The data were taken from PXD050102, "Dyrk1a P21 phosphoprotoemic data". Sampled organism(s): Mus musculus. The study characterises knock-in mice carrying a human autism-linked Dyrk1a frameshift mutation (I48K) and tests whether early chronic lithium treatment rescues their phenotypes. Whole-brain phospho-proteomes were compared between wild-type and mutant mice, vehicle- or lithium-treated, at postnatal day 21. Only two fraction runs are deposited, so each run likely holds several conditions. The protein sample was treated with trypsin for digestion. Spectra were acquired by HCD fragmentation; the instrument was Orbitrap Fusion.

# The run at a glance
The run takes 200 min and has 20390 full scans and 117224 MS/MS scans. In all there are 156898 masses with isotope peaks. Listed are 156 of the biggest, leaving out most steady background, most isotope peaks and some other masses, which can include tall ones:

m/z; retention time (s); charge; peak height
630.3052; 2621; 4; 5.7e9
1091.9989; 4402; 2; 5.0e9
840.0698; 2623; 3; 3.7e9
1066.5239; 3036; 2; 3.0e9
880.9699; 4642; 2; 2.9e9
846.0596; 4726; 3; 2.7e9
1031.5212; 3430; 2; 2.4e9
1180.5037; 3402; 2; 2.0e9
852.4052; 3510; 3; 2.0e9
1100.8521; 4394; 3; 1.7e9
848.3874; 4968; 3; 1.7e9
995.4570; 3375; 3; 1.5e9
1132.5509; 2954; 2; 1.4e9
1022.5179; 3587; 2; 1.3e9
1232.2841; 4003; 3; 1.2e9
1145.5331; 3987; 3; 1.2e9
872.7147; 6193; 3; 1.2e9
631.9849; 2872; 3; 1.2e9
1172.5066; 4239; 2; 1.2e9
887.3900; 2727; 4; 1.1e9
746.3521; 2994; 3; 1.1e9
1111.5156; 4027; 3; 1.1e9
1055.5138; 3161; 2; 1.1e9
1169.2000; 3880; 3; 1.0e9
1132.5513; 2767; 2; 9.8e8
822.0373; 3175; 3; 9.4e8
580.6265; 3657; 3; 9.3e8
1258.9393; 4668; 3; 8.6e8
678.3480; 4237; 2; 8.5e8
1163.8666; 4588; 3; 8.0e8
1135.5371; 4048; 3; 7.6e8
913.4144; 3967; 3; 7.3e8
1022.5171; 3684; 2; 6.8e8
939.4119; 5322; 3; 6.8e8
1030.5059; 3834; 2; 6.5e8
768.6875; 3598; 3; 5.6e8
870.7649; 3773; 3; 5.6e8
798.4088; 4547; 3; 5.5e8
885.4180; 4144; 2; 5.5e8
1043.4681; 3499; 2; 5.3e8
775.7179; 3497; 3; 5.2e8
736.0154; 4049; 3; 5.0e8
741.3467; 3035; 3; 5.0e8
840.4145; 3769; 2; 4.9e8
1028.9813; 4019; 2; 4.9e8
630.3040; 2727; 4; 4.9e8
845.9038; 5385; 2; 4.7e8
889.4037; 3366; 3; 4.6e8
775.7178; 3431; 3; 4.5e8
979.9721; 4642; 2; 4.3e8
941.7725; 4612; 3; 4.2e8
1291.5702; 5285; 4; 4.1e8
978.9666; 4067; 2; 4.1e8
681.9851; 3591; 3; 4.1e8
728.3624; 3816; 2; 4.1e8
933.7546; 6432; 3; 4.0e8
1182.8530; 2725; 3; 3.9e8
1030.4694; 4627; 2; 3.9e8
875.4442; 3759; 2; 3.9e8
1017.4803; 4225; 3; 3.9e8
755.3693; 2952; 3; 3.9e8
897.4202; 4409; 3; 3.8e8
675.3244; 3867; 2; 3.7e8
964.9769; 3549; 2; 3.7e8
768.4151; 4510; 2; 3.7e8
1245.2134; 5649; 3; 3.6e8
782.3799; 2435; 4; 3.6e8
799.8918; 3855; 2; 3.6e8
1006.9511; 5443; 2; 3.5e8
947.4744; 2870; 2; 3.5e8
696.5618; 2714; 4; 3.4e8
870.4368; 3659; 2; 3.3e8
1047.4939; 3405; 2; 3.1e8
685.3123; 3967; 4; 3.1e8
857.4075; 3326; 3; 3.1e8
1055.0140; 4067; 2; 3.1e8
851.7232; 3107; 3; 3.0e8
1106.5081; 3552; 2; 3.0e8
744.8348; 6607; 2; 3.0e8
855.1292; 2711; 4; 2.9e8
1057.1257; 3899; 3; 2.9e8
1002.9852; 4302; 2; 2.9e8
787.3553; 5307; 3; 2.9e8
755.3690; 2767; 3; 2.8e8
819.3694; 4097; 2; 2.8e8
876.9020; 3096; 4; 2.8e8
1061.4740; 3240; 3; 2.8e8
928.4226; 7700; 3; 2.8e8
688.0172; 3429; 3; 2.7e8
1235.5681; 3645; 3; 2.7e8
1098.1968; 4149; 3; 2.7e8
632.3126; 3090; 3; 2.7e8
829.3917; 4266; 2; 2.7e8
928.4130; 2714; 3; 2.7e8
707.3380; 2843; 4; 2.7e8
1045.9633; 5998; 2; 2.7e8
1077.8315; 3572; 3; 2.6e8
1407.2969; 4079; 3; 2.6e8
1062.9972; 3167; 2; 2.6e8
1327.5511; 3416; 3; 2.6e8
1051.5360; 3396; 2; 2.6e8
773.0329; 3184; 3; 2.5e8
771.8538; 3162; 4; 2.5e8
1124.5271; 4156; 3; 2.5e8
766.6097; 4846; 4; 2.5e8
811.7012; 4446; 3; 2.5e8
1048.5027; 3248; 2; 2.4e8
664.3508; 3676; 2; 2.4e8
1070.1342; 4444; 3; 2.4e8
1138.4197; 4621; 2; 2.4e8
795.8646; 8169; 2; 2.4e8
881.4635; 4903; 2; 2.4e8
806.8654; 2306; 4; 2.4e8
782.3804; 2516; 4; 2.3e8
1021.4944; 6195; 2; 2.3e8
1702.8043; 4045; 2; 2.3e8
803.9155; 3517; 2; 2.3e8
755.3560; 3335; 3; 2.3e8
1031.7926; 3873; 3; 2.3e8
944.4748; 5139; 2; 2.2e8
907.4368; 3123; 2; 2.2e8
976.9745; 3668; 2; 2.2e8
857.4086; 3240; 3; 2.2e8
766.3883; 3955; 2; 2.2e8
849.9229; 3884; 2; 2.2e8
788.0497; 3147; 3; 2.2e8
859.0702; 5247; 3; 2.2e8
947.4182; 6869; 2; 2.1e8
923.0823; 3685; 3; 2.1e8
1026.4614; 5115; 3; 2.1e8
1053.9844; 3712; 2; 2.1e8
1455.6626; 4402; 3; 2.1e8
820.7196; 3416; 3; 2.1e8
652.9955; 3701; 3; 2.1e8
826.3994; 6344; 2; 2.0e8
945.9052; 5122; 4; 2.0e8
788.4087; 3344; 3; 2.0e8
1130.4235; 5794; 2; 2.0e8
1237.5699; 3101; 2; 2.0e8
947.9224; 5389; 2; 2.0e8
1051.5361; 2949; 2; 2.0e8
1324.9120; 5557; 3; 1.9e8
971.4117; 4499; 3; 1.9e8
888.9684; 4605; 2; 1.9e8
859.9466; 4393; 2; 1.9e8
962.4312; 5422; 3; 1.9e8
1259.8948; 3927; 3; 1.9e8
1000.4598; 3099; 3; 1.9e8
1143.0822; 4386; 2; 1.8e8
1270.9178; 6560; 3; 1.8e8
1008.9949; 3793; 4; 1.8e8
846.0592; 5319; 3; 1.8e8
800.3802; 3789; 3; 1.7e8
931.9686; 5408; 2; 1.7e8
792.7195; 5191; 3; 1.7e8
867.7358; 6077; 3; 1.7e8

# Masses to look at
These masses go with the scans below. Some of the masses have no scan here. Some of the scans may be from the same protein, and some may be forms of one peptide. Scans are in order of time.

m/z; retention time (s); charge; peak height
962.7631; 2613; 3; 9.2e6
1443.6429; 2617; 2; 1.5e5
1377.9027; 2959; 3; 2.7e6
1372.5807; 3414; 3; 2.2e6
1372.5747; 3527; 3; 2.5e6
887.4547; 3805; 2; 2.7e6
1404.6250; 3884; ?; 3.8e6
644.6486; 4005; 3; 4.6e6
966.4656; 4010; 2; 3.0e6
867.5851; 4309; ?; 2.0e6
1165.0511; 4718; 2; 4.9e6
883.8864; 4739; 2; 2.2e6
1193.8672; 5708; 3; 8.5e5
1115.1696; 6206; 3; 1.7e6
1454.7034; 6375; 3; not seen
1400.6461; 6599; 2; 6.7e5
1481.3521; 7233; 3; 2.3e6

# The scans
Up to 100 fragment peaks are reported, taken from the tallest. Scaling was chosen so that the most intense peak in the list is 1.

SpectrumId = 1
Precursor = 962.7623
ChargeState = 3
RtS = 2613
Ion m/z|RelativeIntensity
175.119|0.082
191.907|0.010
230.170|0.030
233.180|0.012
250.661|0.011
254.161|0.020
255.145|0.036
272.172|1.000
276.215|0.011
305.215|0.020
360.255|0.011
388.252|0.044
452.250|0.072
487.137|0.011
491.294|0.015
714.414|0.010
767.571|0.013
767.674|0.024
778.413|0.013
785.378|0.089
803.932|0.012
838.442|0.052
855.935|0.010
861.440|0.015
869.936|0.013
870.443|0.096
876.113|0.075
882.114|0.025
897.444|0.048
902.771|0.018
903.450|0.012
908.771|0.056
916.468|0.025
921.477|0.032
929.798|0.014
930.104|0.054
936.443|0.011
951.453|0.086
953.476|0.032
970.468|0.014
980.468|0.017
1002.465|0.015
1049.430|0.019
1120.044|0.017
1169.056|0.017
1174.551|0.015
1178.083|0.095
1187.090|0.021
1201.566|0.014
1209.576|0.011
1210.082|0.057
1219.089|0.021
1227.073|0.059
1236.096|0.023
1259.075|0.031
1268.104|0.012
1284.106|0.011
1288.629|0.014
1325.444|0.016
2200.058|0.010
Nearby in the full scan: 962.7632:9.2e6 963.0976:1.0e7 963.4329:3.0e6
Annotated peaks:
  175.12 y1
  272.17 y2
  785.38 y7
  1049.43 y9
  452.25 b1
  778.41 b4
  980.47 b6
  254.16 y2-H2O
  255.15 y2-NH3
  951.45 y9-H3PO4
  714.41 b4-CH4SO
  916.47 b6-CH4SO
  1174.55 b8-CH4SO
  870.44 b10-H3PO4^2
  1002.47 b12-H3PO4^2
  1201.57 b16-H3PO4^2
  1259.08 b17-H3PO4^2
  930.10 p-H3PO4^3
  305.22 tag ion
Top candidate: [TMTpro]-M[Oxidation]PTQSDEEK[TMTpro]S[Phospho]PS[Phospho]PTAEDPR - 0.90

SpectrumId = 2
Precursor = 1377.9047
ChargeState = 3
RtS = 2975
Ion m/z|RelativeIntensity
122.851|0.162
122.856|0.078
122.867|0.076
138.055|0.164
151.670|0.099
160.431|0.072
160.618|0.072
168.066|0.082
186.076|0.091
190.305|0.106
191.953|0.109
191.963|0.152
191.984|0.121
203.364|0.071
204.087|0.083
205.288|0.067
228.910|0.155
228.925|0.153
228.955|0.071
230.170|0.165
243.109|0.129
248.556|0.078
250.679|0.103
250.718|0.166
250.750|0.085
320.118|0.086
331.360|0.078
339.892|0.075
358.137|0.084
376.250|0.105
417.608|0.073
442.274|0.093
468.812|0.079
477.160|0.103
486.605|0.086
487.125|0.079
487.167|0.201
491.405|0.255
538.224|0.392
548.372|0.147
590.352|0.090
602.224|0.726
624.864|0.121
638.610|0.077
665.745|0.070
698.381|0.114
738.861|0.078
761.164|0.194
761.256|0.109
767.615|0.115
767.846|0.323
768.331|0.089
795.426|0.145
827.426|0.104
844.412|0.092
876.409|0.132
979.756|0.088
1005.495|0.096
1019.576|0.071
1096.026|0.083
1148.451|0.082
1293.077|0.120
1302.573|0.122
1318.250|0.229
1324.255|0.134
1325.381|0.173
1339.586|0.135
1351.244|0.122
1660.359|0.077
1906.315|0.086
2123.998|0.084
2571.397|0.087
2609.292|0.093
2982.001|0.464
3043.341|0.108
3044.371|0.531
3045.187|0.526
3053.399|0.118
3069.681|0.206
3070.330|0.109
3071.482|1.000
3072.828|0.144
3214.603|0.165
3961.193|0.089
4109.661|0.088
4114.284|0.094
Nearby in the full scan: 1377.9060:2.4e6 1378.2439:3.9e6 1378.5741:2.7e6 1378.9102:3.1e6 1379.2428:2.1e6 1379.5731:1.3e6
Annotated peaks:
  243.11 y2
  358.14 y3
  602.22 y5
  1148.45 y10
  376.25 b1
  468.81 b3^2
  590.35 b5^2
  876.41 b9^2
  487.17 y4-H2O
  538.22 y5-CH4SO
  624.86 b6-H3PO4^2
  698.38 b7-H3PO4^2
  738.86 b7-NH3^2
  827.43 b9-H3PO4^2
  1293.08 b17-H3PO4^2
Top candidate: [TMTpro]-AQK[TMTpro]ENS[Phospho]M[Oxidation]EEPEEMDSQDAETTNTTEPM[Oxidation]DHS - 0.90

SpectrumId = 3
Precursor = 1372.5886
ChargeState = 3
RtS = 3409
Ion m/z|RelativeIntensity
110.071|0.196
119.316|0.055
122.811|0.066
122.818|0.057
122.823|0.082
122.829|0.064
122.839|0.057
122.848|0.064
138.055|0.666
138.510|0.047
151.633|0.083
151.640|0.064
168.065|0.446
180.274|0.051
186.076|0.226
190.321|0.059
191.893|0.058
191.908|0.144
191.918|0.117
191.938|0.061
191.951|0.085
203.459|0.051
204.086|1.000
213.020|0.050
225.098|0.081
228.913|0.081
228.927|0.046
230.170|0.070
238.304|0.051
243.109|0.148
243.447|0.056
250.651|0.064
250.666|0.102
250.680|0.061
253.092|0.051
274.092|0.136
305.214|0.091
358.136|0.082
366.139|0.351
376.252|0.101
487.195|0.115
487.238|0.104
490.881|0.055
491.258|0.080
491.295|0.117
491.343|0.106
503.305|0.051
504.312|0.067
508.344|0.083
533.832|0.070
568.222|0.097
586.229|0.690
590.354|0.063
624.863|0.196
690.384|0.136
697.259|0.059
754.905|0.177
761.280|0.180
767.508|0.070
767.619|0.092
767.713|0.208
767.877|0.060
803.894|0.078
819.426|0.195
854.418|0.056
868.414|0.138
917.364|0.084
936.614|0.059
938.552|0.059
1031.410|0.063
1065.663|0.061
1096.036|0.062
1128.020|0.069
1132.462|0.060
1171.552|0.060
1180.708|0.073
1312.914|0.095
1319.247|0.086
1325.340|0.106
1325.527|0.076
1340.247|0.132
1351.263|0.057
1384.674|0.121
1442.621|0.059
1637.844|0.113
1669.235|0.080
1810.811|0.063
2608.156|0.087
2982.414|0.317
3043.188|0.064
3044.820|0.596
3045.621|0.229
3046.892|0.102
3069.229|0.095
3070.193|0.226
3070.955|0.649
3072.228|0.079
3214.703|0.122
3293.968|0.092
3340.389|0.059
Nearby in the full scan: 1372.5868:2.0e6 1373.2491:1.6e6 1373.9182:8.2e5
Compared with scan 2, this peptide measures about 15.95 Da lighter. The peaks in common include scan 2's b1, b5^2, y2 and y3.
Annotated peaks:
  243.11 y2
  358.14 y3
  586.23 y5
  917.36 y8
  1031.41 y9
  1132.46 y10
  376.25 b1
  504.31 b2
  936.61 b3
  1065.66 b4
  590.35 b5^2
  803.89 b8^2
  868.41 b9^2
  225.10 y2-H2O
  568.22 y5-H2O
  697.26 y6-H2O
  624.86 b6-H3PO4^2
  690.38 b7-H3PO4^2
  754.91 b8-H3PO4^2
  1637.84 b9-H3PO4
  819.43 b9-H3PO4^2
  1128.02 b14-H3PO4^2
  1171.55 b15-H3PO4^2
  110.07 imm(H)
  305.21 tag ion
Top candidate: [TMTpro]-AQK[TMTpro]ENS[Phospho]MEEPEEM[Oxidation]DSQDAETTNTTEPMDHS - 0.99

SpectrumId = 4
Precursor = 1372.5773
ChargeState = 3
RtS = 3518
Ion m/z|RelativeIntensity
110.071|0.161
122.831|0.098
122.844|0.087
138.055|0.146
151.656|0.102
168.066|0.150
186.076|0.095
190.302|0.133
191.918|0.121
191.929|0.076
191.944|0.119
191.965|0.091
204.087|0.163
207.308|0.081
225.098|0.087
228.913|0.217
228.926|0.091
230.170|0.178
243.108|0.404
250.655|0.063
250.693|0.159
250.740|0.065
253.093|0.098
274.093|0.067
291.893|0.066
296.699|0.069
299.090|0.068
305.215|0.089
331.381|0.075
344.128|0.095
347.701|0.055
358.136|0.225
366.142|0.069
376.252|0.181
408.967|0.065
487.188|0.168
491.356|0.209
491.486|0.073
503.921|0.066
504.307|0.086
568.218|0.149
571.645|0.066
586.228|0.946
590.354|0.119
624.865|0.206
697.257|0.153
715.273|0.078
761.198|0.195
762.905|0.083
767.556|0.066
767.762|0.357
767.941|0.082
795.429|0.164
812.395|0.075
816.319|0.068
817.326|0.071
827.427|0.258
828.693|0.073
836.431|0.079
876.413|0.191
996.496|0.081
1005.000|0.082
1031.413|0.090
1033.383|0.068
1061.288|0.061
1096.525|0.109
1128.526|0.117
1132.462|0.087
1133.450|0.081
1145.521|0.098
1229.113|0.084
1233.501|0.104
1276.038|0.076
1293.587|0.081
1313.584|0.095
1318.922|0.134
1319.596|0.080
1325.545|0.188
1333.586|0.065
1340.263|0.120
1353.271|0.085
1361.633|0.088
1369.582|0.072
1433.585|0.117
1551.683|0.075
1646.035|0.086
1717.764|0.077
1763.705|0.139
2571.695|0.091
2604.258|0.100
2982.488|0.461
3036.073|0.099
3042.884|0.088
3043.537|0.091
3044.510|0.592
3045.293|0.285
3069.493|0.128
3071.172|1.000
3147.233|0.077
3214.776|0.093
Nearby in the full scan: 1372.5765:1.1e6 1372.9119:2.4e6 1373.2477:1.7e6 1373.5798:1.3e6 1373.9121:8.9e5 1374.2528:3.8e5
Same precursor as scan 3, but 2 min later. A modification may sit on another residue here, which would move the fragments between the two sites. The peaks in common include scan 3's b1, b2, b5^2, y2, y3, y5, y9 and y10.
Annotated peaks:
  243.11 y2
  358.14 y3
  586.23 y5
  715.27 y6
  816.32 y7
  1031.41 y9
  1132.46 y10
  1233.50 y11
  1433.59 y13
  1763.71 y16
  376.25 b1
  504.31 b2
  590.35 b5^2
  876.41 b9^2
  225.10 y2-H2O
  568.22 y5-H2O
  697.26 y6-H2O
  624.87 b6-H3PO4^2
  762.91 b8-H3PO4^2
  827.43 b9-H3PO4^2
  1005.00 b12-H3PO4^2
  1276.04 b16-NH3^2
  344.13 internal PMD
  487.19 internal PEEM
  110.07 imm(H)
  305.22 tag ion
  817.33 y7 M+1
Top candidate: [TMTpro]-AQK[TMTpro]ENS[Phospho]M[Oxidation]EEPEEMDSQDAETTNTTEPMDHS - 0.99

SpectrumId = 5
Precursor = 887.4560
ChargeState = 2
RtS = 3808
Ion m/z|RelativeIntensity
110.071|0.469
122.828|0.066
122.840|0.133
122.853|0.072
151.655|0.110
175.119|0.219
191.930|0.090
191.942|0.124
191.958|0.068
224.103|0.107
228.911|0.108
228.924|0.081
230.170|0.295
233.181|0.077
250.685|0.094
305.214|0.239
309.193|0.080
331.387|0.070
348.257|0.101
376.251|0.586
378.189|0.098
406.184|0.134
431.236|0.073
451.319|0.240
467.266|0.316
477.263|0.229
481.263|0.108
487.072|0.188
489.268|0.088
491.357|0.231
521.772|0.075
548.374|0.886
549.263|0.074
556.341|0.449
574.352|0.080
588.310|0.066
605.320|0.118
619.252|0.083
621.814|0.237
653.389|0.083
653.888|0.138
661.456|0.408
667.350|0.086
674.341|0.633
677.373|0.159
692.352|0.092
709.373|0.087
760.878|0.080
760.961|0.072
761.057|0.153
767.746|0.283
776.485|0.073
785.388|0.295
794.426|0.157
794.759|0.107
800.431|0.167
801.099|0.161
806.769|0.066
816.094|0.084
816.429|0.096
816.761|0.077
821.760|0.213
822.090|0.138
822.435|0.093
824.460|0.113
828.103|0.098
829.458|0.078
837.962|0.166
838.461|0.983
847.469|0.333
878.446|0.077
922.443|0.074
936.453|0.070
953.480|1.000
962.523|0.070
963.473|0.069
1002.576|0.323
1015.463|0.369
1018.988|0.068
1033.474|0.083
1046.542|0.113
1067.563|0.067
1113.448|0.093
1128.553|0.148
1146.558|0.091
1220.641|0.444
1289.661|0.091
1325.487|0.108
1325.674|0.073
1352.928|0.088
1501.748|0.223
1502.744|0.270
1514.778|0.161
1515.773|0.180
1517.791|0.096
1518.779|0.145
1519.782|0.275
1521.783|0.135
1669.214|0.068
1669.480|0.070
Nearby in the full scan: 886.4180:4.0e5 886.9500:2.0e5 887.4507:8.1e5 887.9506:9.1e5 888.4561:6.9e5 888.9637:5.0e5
Annotated peaks:
  451.32 y1
  548.37 y2
  661.46 y3
  776.49 y4
  1002.58 y6
  477.26 b2
  605.32 b3
  1113.45 b7
  674.34 b4-H3PO4
  1015.46 b7-H3PO4
  1128.55 b8-H3PO4
  838.46 p-H3PO4^2
  878.45 p-H2O^2
  305.21 tag ion
Top candidate: [TMTpro]-GDQS[Phospho]PEDLPK[TMTpro] - 0.99

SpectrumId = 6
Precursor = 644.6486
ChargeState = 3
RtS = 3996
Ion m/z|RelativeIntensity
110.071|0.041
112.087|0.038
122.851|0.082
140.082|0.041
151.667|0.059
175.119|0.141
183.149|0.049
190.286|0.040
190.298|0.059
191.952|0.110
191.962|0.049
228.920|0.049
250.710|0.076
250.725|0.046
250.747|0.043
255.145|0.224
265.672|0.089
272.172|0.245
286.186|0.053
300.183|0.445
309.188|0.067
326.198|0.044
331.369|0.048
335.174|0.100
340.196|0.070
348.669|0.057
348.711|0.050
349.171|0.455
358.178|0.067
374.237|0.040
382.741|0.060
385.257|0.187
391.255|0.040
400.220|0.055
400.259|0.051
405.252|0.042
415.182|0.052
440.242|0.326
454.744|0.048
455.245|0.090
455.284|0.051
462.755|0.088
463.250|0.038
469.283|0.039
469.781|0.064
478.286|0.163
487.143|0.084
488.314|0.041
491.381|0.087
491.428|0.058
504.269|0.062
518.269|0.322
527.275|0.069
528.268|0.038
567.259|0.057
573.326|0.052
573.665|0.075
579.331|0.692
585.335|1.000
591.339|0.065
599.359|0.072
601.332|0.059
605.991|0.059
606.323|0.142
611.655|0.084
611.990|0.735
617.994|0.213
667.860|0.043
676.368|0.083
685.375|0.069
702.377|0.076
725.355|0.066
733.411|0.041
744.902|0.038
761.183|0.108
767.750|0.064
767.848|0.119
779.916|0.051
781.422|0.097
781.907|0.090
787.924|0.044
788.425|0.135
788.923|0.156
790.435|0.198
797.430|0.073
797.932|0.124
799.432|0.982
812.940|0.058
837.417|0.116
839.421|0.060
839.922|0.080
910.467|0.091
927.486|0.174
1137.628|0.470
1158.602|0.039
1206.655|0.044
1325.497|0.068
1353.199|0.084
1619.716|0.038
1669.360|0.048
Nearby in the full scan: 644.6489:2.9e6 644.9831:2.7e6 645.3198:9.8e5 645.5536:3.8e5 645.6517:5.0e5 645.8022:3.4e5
Annotated peaks:
  175.12 y1
  272.17 y2
  385.26 y3
  601.33 y5
  702.38 y6
  799.43 y7
  400.22 y7^2
  927.49 y8
  1137.63 y10
  567.26 b6^2
  255.15 y2-NH3
  781.42 y7-H2O
  910.47 y8-NH3
  455.25 y8-H2O^2
  1206.66 y11-H3PO4
  265.67 b2-H3PO4^2
  349.17 b3-H3PO4^2
  518.27 b6-H3PO4^2
  725.36 b10-H3PO4^2
  781.91 b11-H3PO4^2
  611.99 p-H3PO4^3
  415.18 internal PTSE
  528.27 internal PTSEI
  112.09 imm(R-NH3)
Top candidate: [TMTpro]-S[Phospho]RS[Phospho]PLQPTSEIPR - 0.99

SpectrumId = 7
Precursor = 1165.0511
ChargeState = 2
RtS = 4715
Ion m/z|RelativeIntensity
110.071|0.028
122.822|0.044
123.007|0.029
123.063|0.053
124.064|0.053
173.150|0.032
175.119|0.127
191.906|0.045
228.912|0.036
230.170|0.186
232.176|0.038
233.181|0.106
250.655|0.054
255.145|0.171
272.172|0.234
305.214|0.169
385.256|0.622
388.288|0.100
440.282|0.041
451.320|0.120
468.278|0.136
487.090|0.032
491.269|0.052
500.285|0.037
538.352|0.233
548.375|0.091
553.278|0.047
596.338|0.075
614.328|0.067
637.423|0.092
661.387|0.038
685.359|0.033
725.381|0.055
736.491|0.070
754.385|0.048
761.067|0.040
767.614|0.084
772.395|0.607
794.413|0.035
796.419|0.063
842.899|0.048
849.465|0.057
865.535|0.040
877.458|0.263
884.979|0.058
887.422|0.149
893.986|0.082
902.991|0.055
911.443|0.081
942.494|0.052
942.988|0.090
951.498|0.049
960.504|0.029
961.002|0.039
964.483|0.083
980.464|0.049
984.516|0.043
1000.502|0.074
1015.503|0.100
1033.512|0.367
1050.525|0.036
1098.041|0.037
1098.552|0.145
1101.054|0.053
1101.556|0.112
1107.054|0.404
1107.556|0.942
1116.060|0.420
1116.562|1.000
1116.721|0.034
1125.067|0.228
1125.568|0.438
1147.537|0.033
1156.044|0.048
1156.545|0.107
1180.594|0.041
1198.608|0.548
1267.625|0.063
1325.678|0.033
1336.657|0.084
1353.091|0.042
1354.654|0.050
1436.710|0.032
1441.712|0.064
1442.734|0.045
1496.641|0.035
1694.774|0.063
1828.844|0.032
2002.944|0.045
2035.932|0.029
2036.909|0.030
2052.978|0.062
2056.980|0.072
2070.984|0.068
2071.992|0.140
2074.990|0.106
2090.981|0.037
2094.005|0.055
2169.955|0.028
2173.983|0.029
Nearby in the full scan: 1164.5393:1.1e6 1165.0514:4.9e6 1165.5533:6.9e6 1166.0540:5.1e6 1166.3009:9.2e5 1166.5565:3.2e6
Annotated peaks:
  175.12 y1
  272.17 y2
  385.26 y3
  500.29 y4
  614.33 y5
  685.36 y6
  772.40 y7
  887.42 y8
  1000.50 y9
  1101.56 y10
  1198.61 y11
  877.46 b5
  964.48 b6
  255.15 y2-NH3
  754.39 y7-H2O
  1180.59 y11-H2O
  1267.63 y12-H3PO4
  1354.65 y13-H3PO4
  893.99 y14-H3PO4^2
  951.50 y15-H3PO4^2
  1033.51 b7-H3PO4
  2056.98 b17-H3PO4
  849.47 a5
  1116.06 p-H3PO4^2
  1156.04 p-H2O^2
  1156.55 p-NH3^2
  305.21 tag ion
  1116.56 p-H3PO4^2 M+1
Top candidate: [Acetyl]-ATDDK[TMTpro]SS[Phospho]PTLDSANDLPR - 0.99

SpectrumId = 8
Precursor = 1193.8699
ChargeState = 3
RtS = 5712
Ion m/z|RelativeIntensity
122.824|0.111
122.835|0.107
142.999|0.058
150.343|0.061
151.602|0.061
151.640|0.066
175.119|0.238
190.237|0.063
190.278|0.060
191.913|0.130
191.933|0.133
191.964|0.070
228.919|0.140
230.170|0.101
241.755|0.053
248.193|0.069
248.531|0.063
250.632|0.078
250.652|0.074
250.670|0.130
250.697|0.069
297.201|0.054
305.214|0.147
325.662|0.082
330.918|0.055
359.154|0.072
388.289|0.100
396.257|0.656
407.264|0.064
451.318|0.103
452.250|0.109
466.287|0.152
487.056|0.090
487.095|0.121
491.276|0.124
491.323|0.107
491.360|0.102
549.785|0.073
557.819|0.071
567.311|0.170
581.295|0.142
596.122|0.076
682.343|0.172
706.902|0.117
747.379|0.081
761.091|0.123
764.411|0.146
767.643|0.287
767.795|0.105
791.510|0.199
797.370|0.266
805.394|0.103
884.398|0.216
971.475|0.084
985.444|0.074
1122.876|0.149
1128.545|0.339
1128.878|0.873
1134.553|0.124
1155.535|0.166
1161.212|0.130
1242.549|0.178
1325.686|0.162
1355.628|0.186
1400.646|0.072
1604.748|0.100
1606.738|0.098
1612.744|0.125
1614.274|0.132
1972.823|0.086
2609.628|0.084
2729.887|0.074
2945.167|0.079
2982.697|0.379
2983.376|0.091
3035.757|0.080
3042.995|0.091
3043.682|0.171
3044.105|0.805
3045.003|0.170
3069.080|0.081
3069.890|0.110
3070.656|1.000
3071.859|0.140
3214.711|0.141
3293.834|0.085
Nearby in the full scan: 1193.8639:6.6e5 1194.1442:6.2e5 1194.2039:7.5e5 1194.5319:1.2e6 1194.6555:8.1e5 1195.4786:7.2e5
Annotated peaks:
  175.12 y1
  791.51 y4
  396.26 y4^2
  567.31 b2
  682.34 b3
  884.40 b5
  985.44 b6
  1242.55 b8
  1355.63 b9
  466.29 y6-H3PO4^2
  549.79 y7-H3PO4^2
  1400.65 y23-H3PO4^2
  1161.21 p-H3PO4^3
  305.21 tag ion
Top candidate: [TMTpro]-FDDSDTEQIAEEGDDNLANS[Phospho]AS[Phospho]PSK[TMTpro]R - 0.90

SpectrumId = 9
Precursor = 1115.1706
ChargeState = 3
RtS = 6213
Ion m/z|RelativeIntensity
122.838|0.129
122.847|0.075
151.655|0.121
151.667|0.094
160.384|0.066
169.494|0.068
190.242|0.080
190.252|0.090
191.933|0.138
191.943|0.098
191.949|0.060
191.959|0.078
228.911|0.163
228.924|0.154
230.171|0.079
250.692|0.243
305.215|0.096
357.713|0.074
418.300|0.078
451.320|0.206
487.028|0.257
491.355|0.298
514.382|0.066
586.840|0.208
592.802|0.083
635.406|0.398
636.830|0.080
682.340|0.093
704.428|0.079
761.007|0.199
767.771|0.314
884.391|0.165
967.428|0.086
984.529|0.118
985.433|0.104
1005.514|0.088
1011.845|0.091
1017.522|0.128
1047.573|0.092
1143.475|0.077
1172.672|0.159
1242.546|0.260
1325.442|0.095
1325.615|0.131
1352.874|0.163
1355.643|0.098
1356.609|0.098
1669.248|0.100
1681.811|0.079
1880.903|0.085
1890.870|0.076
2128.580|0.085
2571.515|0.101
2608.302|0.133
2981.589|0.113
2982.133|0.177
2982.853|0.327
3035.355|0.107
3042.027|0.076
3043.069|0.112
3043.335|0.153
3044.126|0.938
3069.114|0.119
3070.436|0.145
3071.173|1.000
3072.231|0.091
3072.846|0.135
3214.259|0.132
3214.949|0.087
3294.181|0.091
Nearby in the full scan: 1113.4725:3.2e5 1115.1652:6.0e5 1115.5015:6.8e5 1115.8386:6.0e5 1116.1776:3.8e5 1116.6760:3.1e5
Compared with scan 8, this peptide measures about 236.10 Da lighter. Shared peaks include that scan's b3, b5, b6, b8 and b9.
Annotated peaks:
  451.32 y1
  635.41 y3
  682.34 b3
  884.39 b5
  985.43 b6
  1242.55 b8
  1355.64 b9
  704.43 y4-H3PO4
  1047.57 y8-H3PO4
  1890.87 y16-H3PO4
  967.43 b6-H2O
  305.22 tag ion
Top candidate: [TMTpro]-FDDSDTEQIAEEGDDNLANSAS[Phospho]PSK[TMTpro] - 0.85 / [TMTpro]-FDDSDTEQIAEEGDDNLANS[Phospho]ASPSK[TMTpro] - 0.05
Positional isomers that this scan does not fully resolve.

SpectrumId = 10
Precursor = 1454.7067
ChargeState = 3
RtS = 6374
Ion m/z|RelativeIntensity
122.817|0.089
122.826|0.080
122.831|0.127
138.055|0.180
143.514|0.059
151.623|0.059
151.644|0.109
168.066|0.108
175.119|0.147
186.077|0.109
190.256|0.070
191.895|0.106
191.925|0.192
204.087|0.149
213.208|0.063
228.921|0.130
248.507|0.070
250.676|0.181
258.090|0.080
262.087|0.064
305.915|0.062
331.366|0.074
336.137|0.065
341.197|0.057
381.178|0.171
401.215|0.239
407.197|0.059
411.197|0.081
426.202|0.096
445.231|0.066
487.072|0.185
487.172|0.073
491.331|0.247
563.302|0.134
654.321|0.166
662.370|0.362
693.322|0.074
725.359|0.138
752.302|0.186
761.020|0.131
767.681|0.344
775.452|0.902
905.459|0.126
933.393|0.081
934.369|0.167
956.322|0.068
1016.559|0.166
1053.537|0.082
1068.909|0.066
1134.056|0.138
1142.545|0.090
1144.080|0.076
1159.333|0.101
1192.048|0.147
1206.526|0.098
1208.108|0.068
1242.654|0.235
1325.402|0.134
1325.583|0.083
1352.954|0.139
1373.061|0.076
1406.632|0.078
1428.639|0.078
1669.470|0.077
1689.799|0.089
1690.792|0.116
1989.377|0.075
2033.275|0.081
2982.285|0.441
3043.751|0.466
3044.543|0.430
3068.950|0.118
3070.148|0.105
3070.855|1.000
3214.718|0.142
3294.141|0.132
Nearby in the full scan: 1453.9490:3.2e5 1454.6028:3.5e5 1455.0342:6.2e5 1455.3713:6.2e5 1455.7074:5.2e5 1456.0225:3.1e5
Annotated peaks:
  175.12 y1
  401.22 y3
  752.30 y6
  1689.80 y15
  563.30 b2
  662.37 b3
  775.45 b4
  1016.56 b7
  1242.65 b9
  654.32 y6-H3PO4
  725.36 y7-H3PO4
  933.39 y8-H2O
  934.37 y8-NH3
  1053.54 y10-H3PO4
  381.18 internal PGPE
  411.20 internal PGQQ
  426.20 internal PAQE
  1690.79 y15 M+1
Top candidate: [TMTpro]-EEVIPGSPEPC[Carbamidomethyl]PGQQAPGPEPSQPAQELTVQAPSS[Phospho]PER - 0.75 / [TMTpro]-EEVIPGSPEPC[Carbamidomethyl]PGQQAPGPEPSQPAQELTVQAPS[Phospho]SPER - 0.15
Positional isomers that this scan does not fully resolve.

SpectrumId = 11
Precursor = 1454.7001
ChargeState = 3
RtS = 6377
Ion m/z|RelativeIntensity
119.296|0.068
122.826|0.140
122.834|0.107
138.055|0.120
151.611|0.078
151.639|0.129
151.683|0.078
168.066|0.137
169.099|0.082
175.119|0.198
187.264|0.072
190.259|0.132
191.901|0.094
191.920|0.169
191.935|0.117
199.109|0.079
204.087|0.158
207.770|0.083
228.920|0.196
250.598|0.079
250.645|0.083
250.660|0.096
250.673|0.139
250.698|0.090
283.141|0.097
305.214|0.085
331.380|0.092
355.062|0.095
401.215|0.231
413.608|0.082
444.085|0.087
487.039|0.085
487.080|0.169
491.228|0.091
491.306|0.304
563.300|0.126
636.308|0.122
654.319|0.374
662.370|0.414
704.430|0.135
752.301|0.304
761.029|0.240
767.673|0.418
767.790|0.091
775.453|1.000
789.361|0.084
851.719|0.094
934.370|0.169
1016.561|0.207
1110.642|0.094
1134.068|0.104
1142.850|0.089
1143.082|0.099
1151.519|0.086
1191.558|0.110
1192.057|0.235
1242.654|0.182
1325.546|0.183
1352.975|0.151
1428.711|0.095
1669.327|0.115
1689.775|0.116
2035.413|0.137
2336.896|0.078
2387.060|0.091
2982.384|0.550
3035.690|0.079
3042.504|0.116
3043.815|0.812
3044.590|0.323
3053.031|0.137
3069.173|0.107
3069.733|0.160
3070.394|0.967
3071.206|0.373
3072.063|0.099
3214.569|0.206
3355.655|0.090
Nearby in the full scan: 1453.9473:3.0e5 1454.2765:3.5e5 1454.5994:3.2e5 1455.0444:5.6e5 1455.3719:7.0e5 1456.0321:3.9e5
Annotated peaks:
  175.12 y1
  401.22 y3
  752.30 y6
  1151.52 y10
  1689.78 y15
  1191.56 y22^2
  563.30 b2
  662.37 b3
  775.45 b4
  1016.56 b7
  1242.65 b9
  654.32 y6-H3PO4
  934.37 y8-NH3
  283.14 internal PGQ
  305.21 tag ion
  1192.06 y22^2 M+1
Top candidate: [TMTpro]-EEVIPGSPEPC[Carbamidomethyl]PGQQAPGPEPSQPAQELTVQAPSS[Phospho]PER - 0.75 / [TMTpro]-EEVIPGSPEPC[Carbamidomethyl]PGQQAPGPEPSQPAQELTVQAPS[Phospho]SPER - 0.15
Positional isomers that this scan does not fully resolve.

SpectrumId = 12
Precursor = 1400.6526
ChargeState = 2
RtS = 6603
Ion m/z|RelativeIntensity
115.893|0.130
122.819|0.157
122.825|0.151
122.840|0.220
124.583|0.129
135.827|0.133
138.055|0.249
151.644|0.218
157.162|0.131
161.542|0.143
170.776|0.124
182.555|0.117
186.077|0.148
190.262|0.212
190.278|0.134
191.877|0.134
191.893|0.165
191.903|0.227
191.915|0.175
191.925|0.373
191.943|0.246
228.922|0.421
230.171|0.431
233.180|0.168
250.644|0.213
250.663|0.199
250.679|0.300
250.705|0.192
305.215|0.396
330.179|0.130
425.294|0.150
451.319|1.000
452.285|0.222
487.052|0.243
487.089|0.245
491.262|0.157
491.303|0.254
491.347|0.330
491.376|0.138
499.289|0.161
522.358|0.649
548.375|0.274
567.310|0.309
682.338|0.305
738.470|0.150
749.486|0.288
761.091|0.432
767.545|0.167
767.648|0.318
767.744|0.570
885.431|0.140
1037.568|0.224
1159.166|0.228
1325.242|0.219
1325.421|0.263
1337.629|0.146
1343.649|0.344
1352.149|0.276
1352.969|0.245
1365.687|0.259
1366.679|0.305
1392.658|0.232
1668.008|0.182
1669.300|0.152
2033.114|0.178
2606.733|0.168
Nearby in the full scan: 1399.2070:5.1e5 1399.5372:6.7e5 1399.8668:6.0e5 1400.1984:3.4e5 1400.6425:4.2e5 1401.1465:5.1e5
Annotated peaks:
  451.32 y1
  522.36 y2
  749.49 y4
  1365.69 y10
  452.29 b1
  567.31 b2
  682.34 b3
  1337.63 b9-H3PO4
  305.22 tag ion
  1366.68 y10 M+1
Top candidate: [TMTpro]-FDDS[Phospho]DTEQIAEEGDDNLAK[TMTpro] - 0.75 / [TMTpro]-FDDSDT[Phospho]EQIAEEGDDNLAK[TMTpro] - 0.15
Positional isomers that this scan does not fully resolve.

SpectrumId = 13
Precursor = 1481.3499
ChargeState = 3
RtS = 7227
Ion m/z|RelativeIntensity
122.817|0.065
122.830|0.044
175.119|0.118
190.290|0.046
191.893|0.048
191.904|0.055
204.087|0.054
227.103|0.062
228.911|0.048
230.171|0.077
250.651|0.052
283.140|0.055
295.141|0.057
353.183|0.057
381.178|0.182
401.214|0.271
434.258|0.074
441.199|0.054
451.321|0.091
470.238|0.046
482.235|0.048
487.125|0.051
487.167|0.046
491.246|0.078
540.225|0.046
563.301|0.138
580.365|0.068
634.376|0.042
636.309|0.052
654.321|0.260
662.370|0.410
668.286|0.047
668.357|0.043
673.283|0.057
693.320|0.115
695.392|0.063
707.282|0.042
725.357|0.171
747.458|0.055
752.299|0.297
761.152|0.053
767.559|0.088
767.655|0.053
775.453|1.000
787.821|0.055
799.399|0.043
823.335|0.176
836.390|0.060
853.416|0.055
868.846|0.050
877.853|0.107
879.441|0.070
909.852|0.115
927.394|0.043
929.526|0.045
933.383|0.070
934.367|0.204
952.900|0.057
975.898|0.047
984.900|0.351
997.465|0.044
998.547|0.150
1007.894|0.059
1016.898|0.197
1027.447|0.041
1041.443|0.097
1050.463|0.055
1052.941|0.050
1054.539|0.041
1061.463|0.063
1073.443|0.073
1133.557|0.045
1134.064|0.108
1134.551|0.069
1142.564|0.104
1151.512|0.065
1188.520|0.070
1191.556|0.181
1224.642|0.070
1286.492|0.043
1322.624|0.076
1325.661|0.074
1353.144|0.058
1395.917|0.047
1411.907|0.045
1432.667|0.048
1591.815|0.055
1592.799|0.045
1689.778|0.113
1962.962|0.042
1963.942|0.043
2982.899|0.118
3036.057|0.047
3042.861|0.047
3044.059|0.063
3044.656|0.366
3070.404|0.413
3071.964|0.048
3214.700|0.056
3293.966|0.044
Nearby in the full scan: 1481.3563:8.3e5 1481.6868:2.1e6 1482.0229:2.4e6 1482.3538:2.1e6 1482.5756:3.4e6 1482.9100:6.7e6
Annotated peaks:
  175.12 y1
  401.21 y3
  752.30 y6
  823.34 y7
  1050.46 y9
  1151.51 y10
  1689.78 y15
  1191.56 y22^2
  434.26 b1
  563.30 b2
  662.37 b3
  775.45 b4
  929.53 b6
  1322.62 b9
  470.24 y4-H3PO4
  654.32 y6-H3PO4
  725.36 y7-H3PO4
  853.42 y8-H3PO4
  933.38 y8-H2O
  934.37 y8-NH3
  1591.82 y15-H3PO4
  836.39 y15-H2O^2
  1142.56 y22-H3PO4^2
  998.55 b7-H3PO4
  1224.64 b9-H3PO4
  1962.96 b16-H3PO4
  634.38 a3
  747.46 a4
  227.10 internal PE
  283.14 internal PGQ
  381.18 internal PGPE
  482.24 internal PGQQA
  540.23 internal PC[Carbamidomethyl]PGQ
  668.29 internal PC[Carbamidomethyl]PGQQ
Top candidate: [TMTpro]-EEVIPGS[Phospho]PEPC[Carbamidomethyl]PGQQAPGPEPSQPAQELTVQAPSS[Phospho]PER - 0.90

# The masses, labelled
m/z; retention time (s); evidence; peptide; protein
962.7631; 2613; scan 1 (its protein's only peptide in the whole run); [TMTpro]-M[Oxidation]PTQSDEEK[TMTpro]S[Phospho]PS[Phospho]PTAEDPR; Mta3 (rests on one peptide)
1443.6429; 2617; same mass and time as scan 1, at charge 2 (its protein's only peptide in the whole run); [TMTpro]-M[Oxidation]PTQSDEEK[TMTpro]S[Phospho]PS[Phospho]PTAEDPR; Mta3 (rests on one peptide)
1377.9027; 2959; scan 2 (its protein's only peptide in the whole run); [TMTpro]-AQK[TMTpro]ENS[Phospho]M[Oxidation]EEPEEMDSQDAETTNTTEPM[Oxidation]DHS; Vcpip1 (rests on one peptide)
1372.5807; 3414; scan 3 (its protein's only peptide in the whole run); [TMTpro]-AQK[TMTpro]ENS[Phospho]MEEPEEM[Oxidation]DSQDAETTNTTEPMDHS; Vcpip1 (rests on one peptide)
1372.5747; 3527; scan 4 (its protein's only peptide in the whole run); [TMTpro]-AQK[TMTpro]ENS[Phospho]M[Oxidation]EEPEEMDSQDAETTNTTEPMDHS; Vcpip1 (rests on one peptide)
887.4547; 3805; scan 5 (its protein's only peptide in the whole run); [TMTpro]-GDQS[Phospho]PEDLPK[TMTpro]; Iqce (rests on one peptide)
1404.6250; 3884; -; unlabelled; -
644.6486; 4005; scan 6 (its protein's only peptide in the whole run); [TMTpro]-S[Phospho]RS[Phospho]PLQPTSEIPR; Rlim (rests on one peptide)
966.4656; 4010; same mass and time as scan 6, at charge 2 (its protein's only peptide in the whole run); [TMTpro]-S[Phospho]RS[Phospho]PLQPTSEIPR; Rlim (rests on one peptide)
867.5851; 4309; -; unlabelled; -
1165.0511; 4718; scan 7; [Acetyl]-ATDDK[TMTpro]SS[Phospho]PTLDSANDLPR; Pikfyve
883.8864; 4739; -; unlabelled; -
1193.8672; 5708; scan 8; [TMTpro]-FDDSDTEQIAEEGDDNLANS[Phospho]AS[Phospho]PSK[TMTpro]R; Pikfyve
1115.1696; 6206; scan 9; [TMTpro]-FDDSDTEQIAEEGDDNLANSAS[Phospho]PSK[TMTpro] (site uncertain); Pikfyve
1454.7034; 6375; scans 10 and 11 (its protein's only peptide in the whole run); [TMTpro]-EEVIPGSPEPC[Carbamidomethyl]PGQQAPGPEPSQPAQELTVQAPSS[Phospho]PER (site uncertain); Ccdc86 (rests on one peptide)
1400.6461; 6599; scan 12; [TMTpro]-FDDS[Phospho]DTEQIAEEGDDNLAK[TMTpro] (site uncertain); a variant or close relative of Pikfyve
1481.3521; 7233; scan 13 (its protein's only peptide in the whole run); [TMTpro]-EEVIPGS[Phospho]PEPC[Carbamidomethyl]PGQQAPGPEPSQPAQELTVQAPSS[Phospho]PER; Ccdc86 (rests on one peptide)

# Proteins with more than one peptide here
- Scans 7, 8, 9 and 12: 4 peptides of 1-phosphatidylinositol 3-phosphate 5-kinase (Pikfyve, Q9Z1T6) or of its close relatives.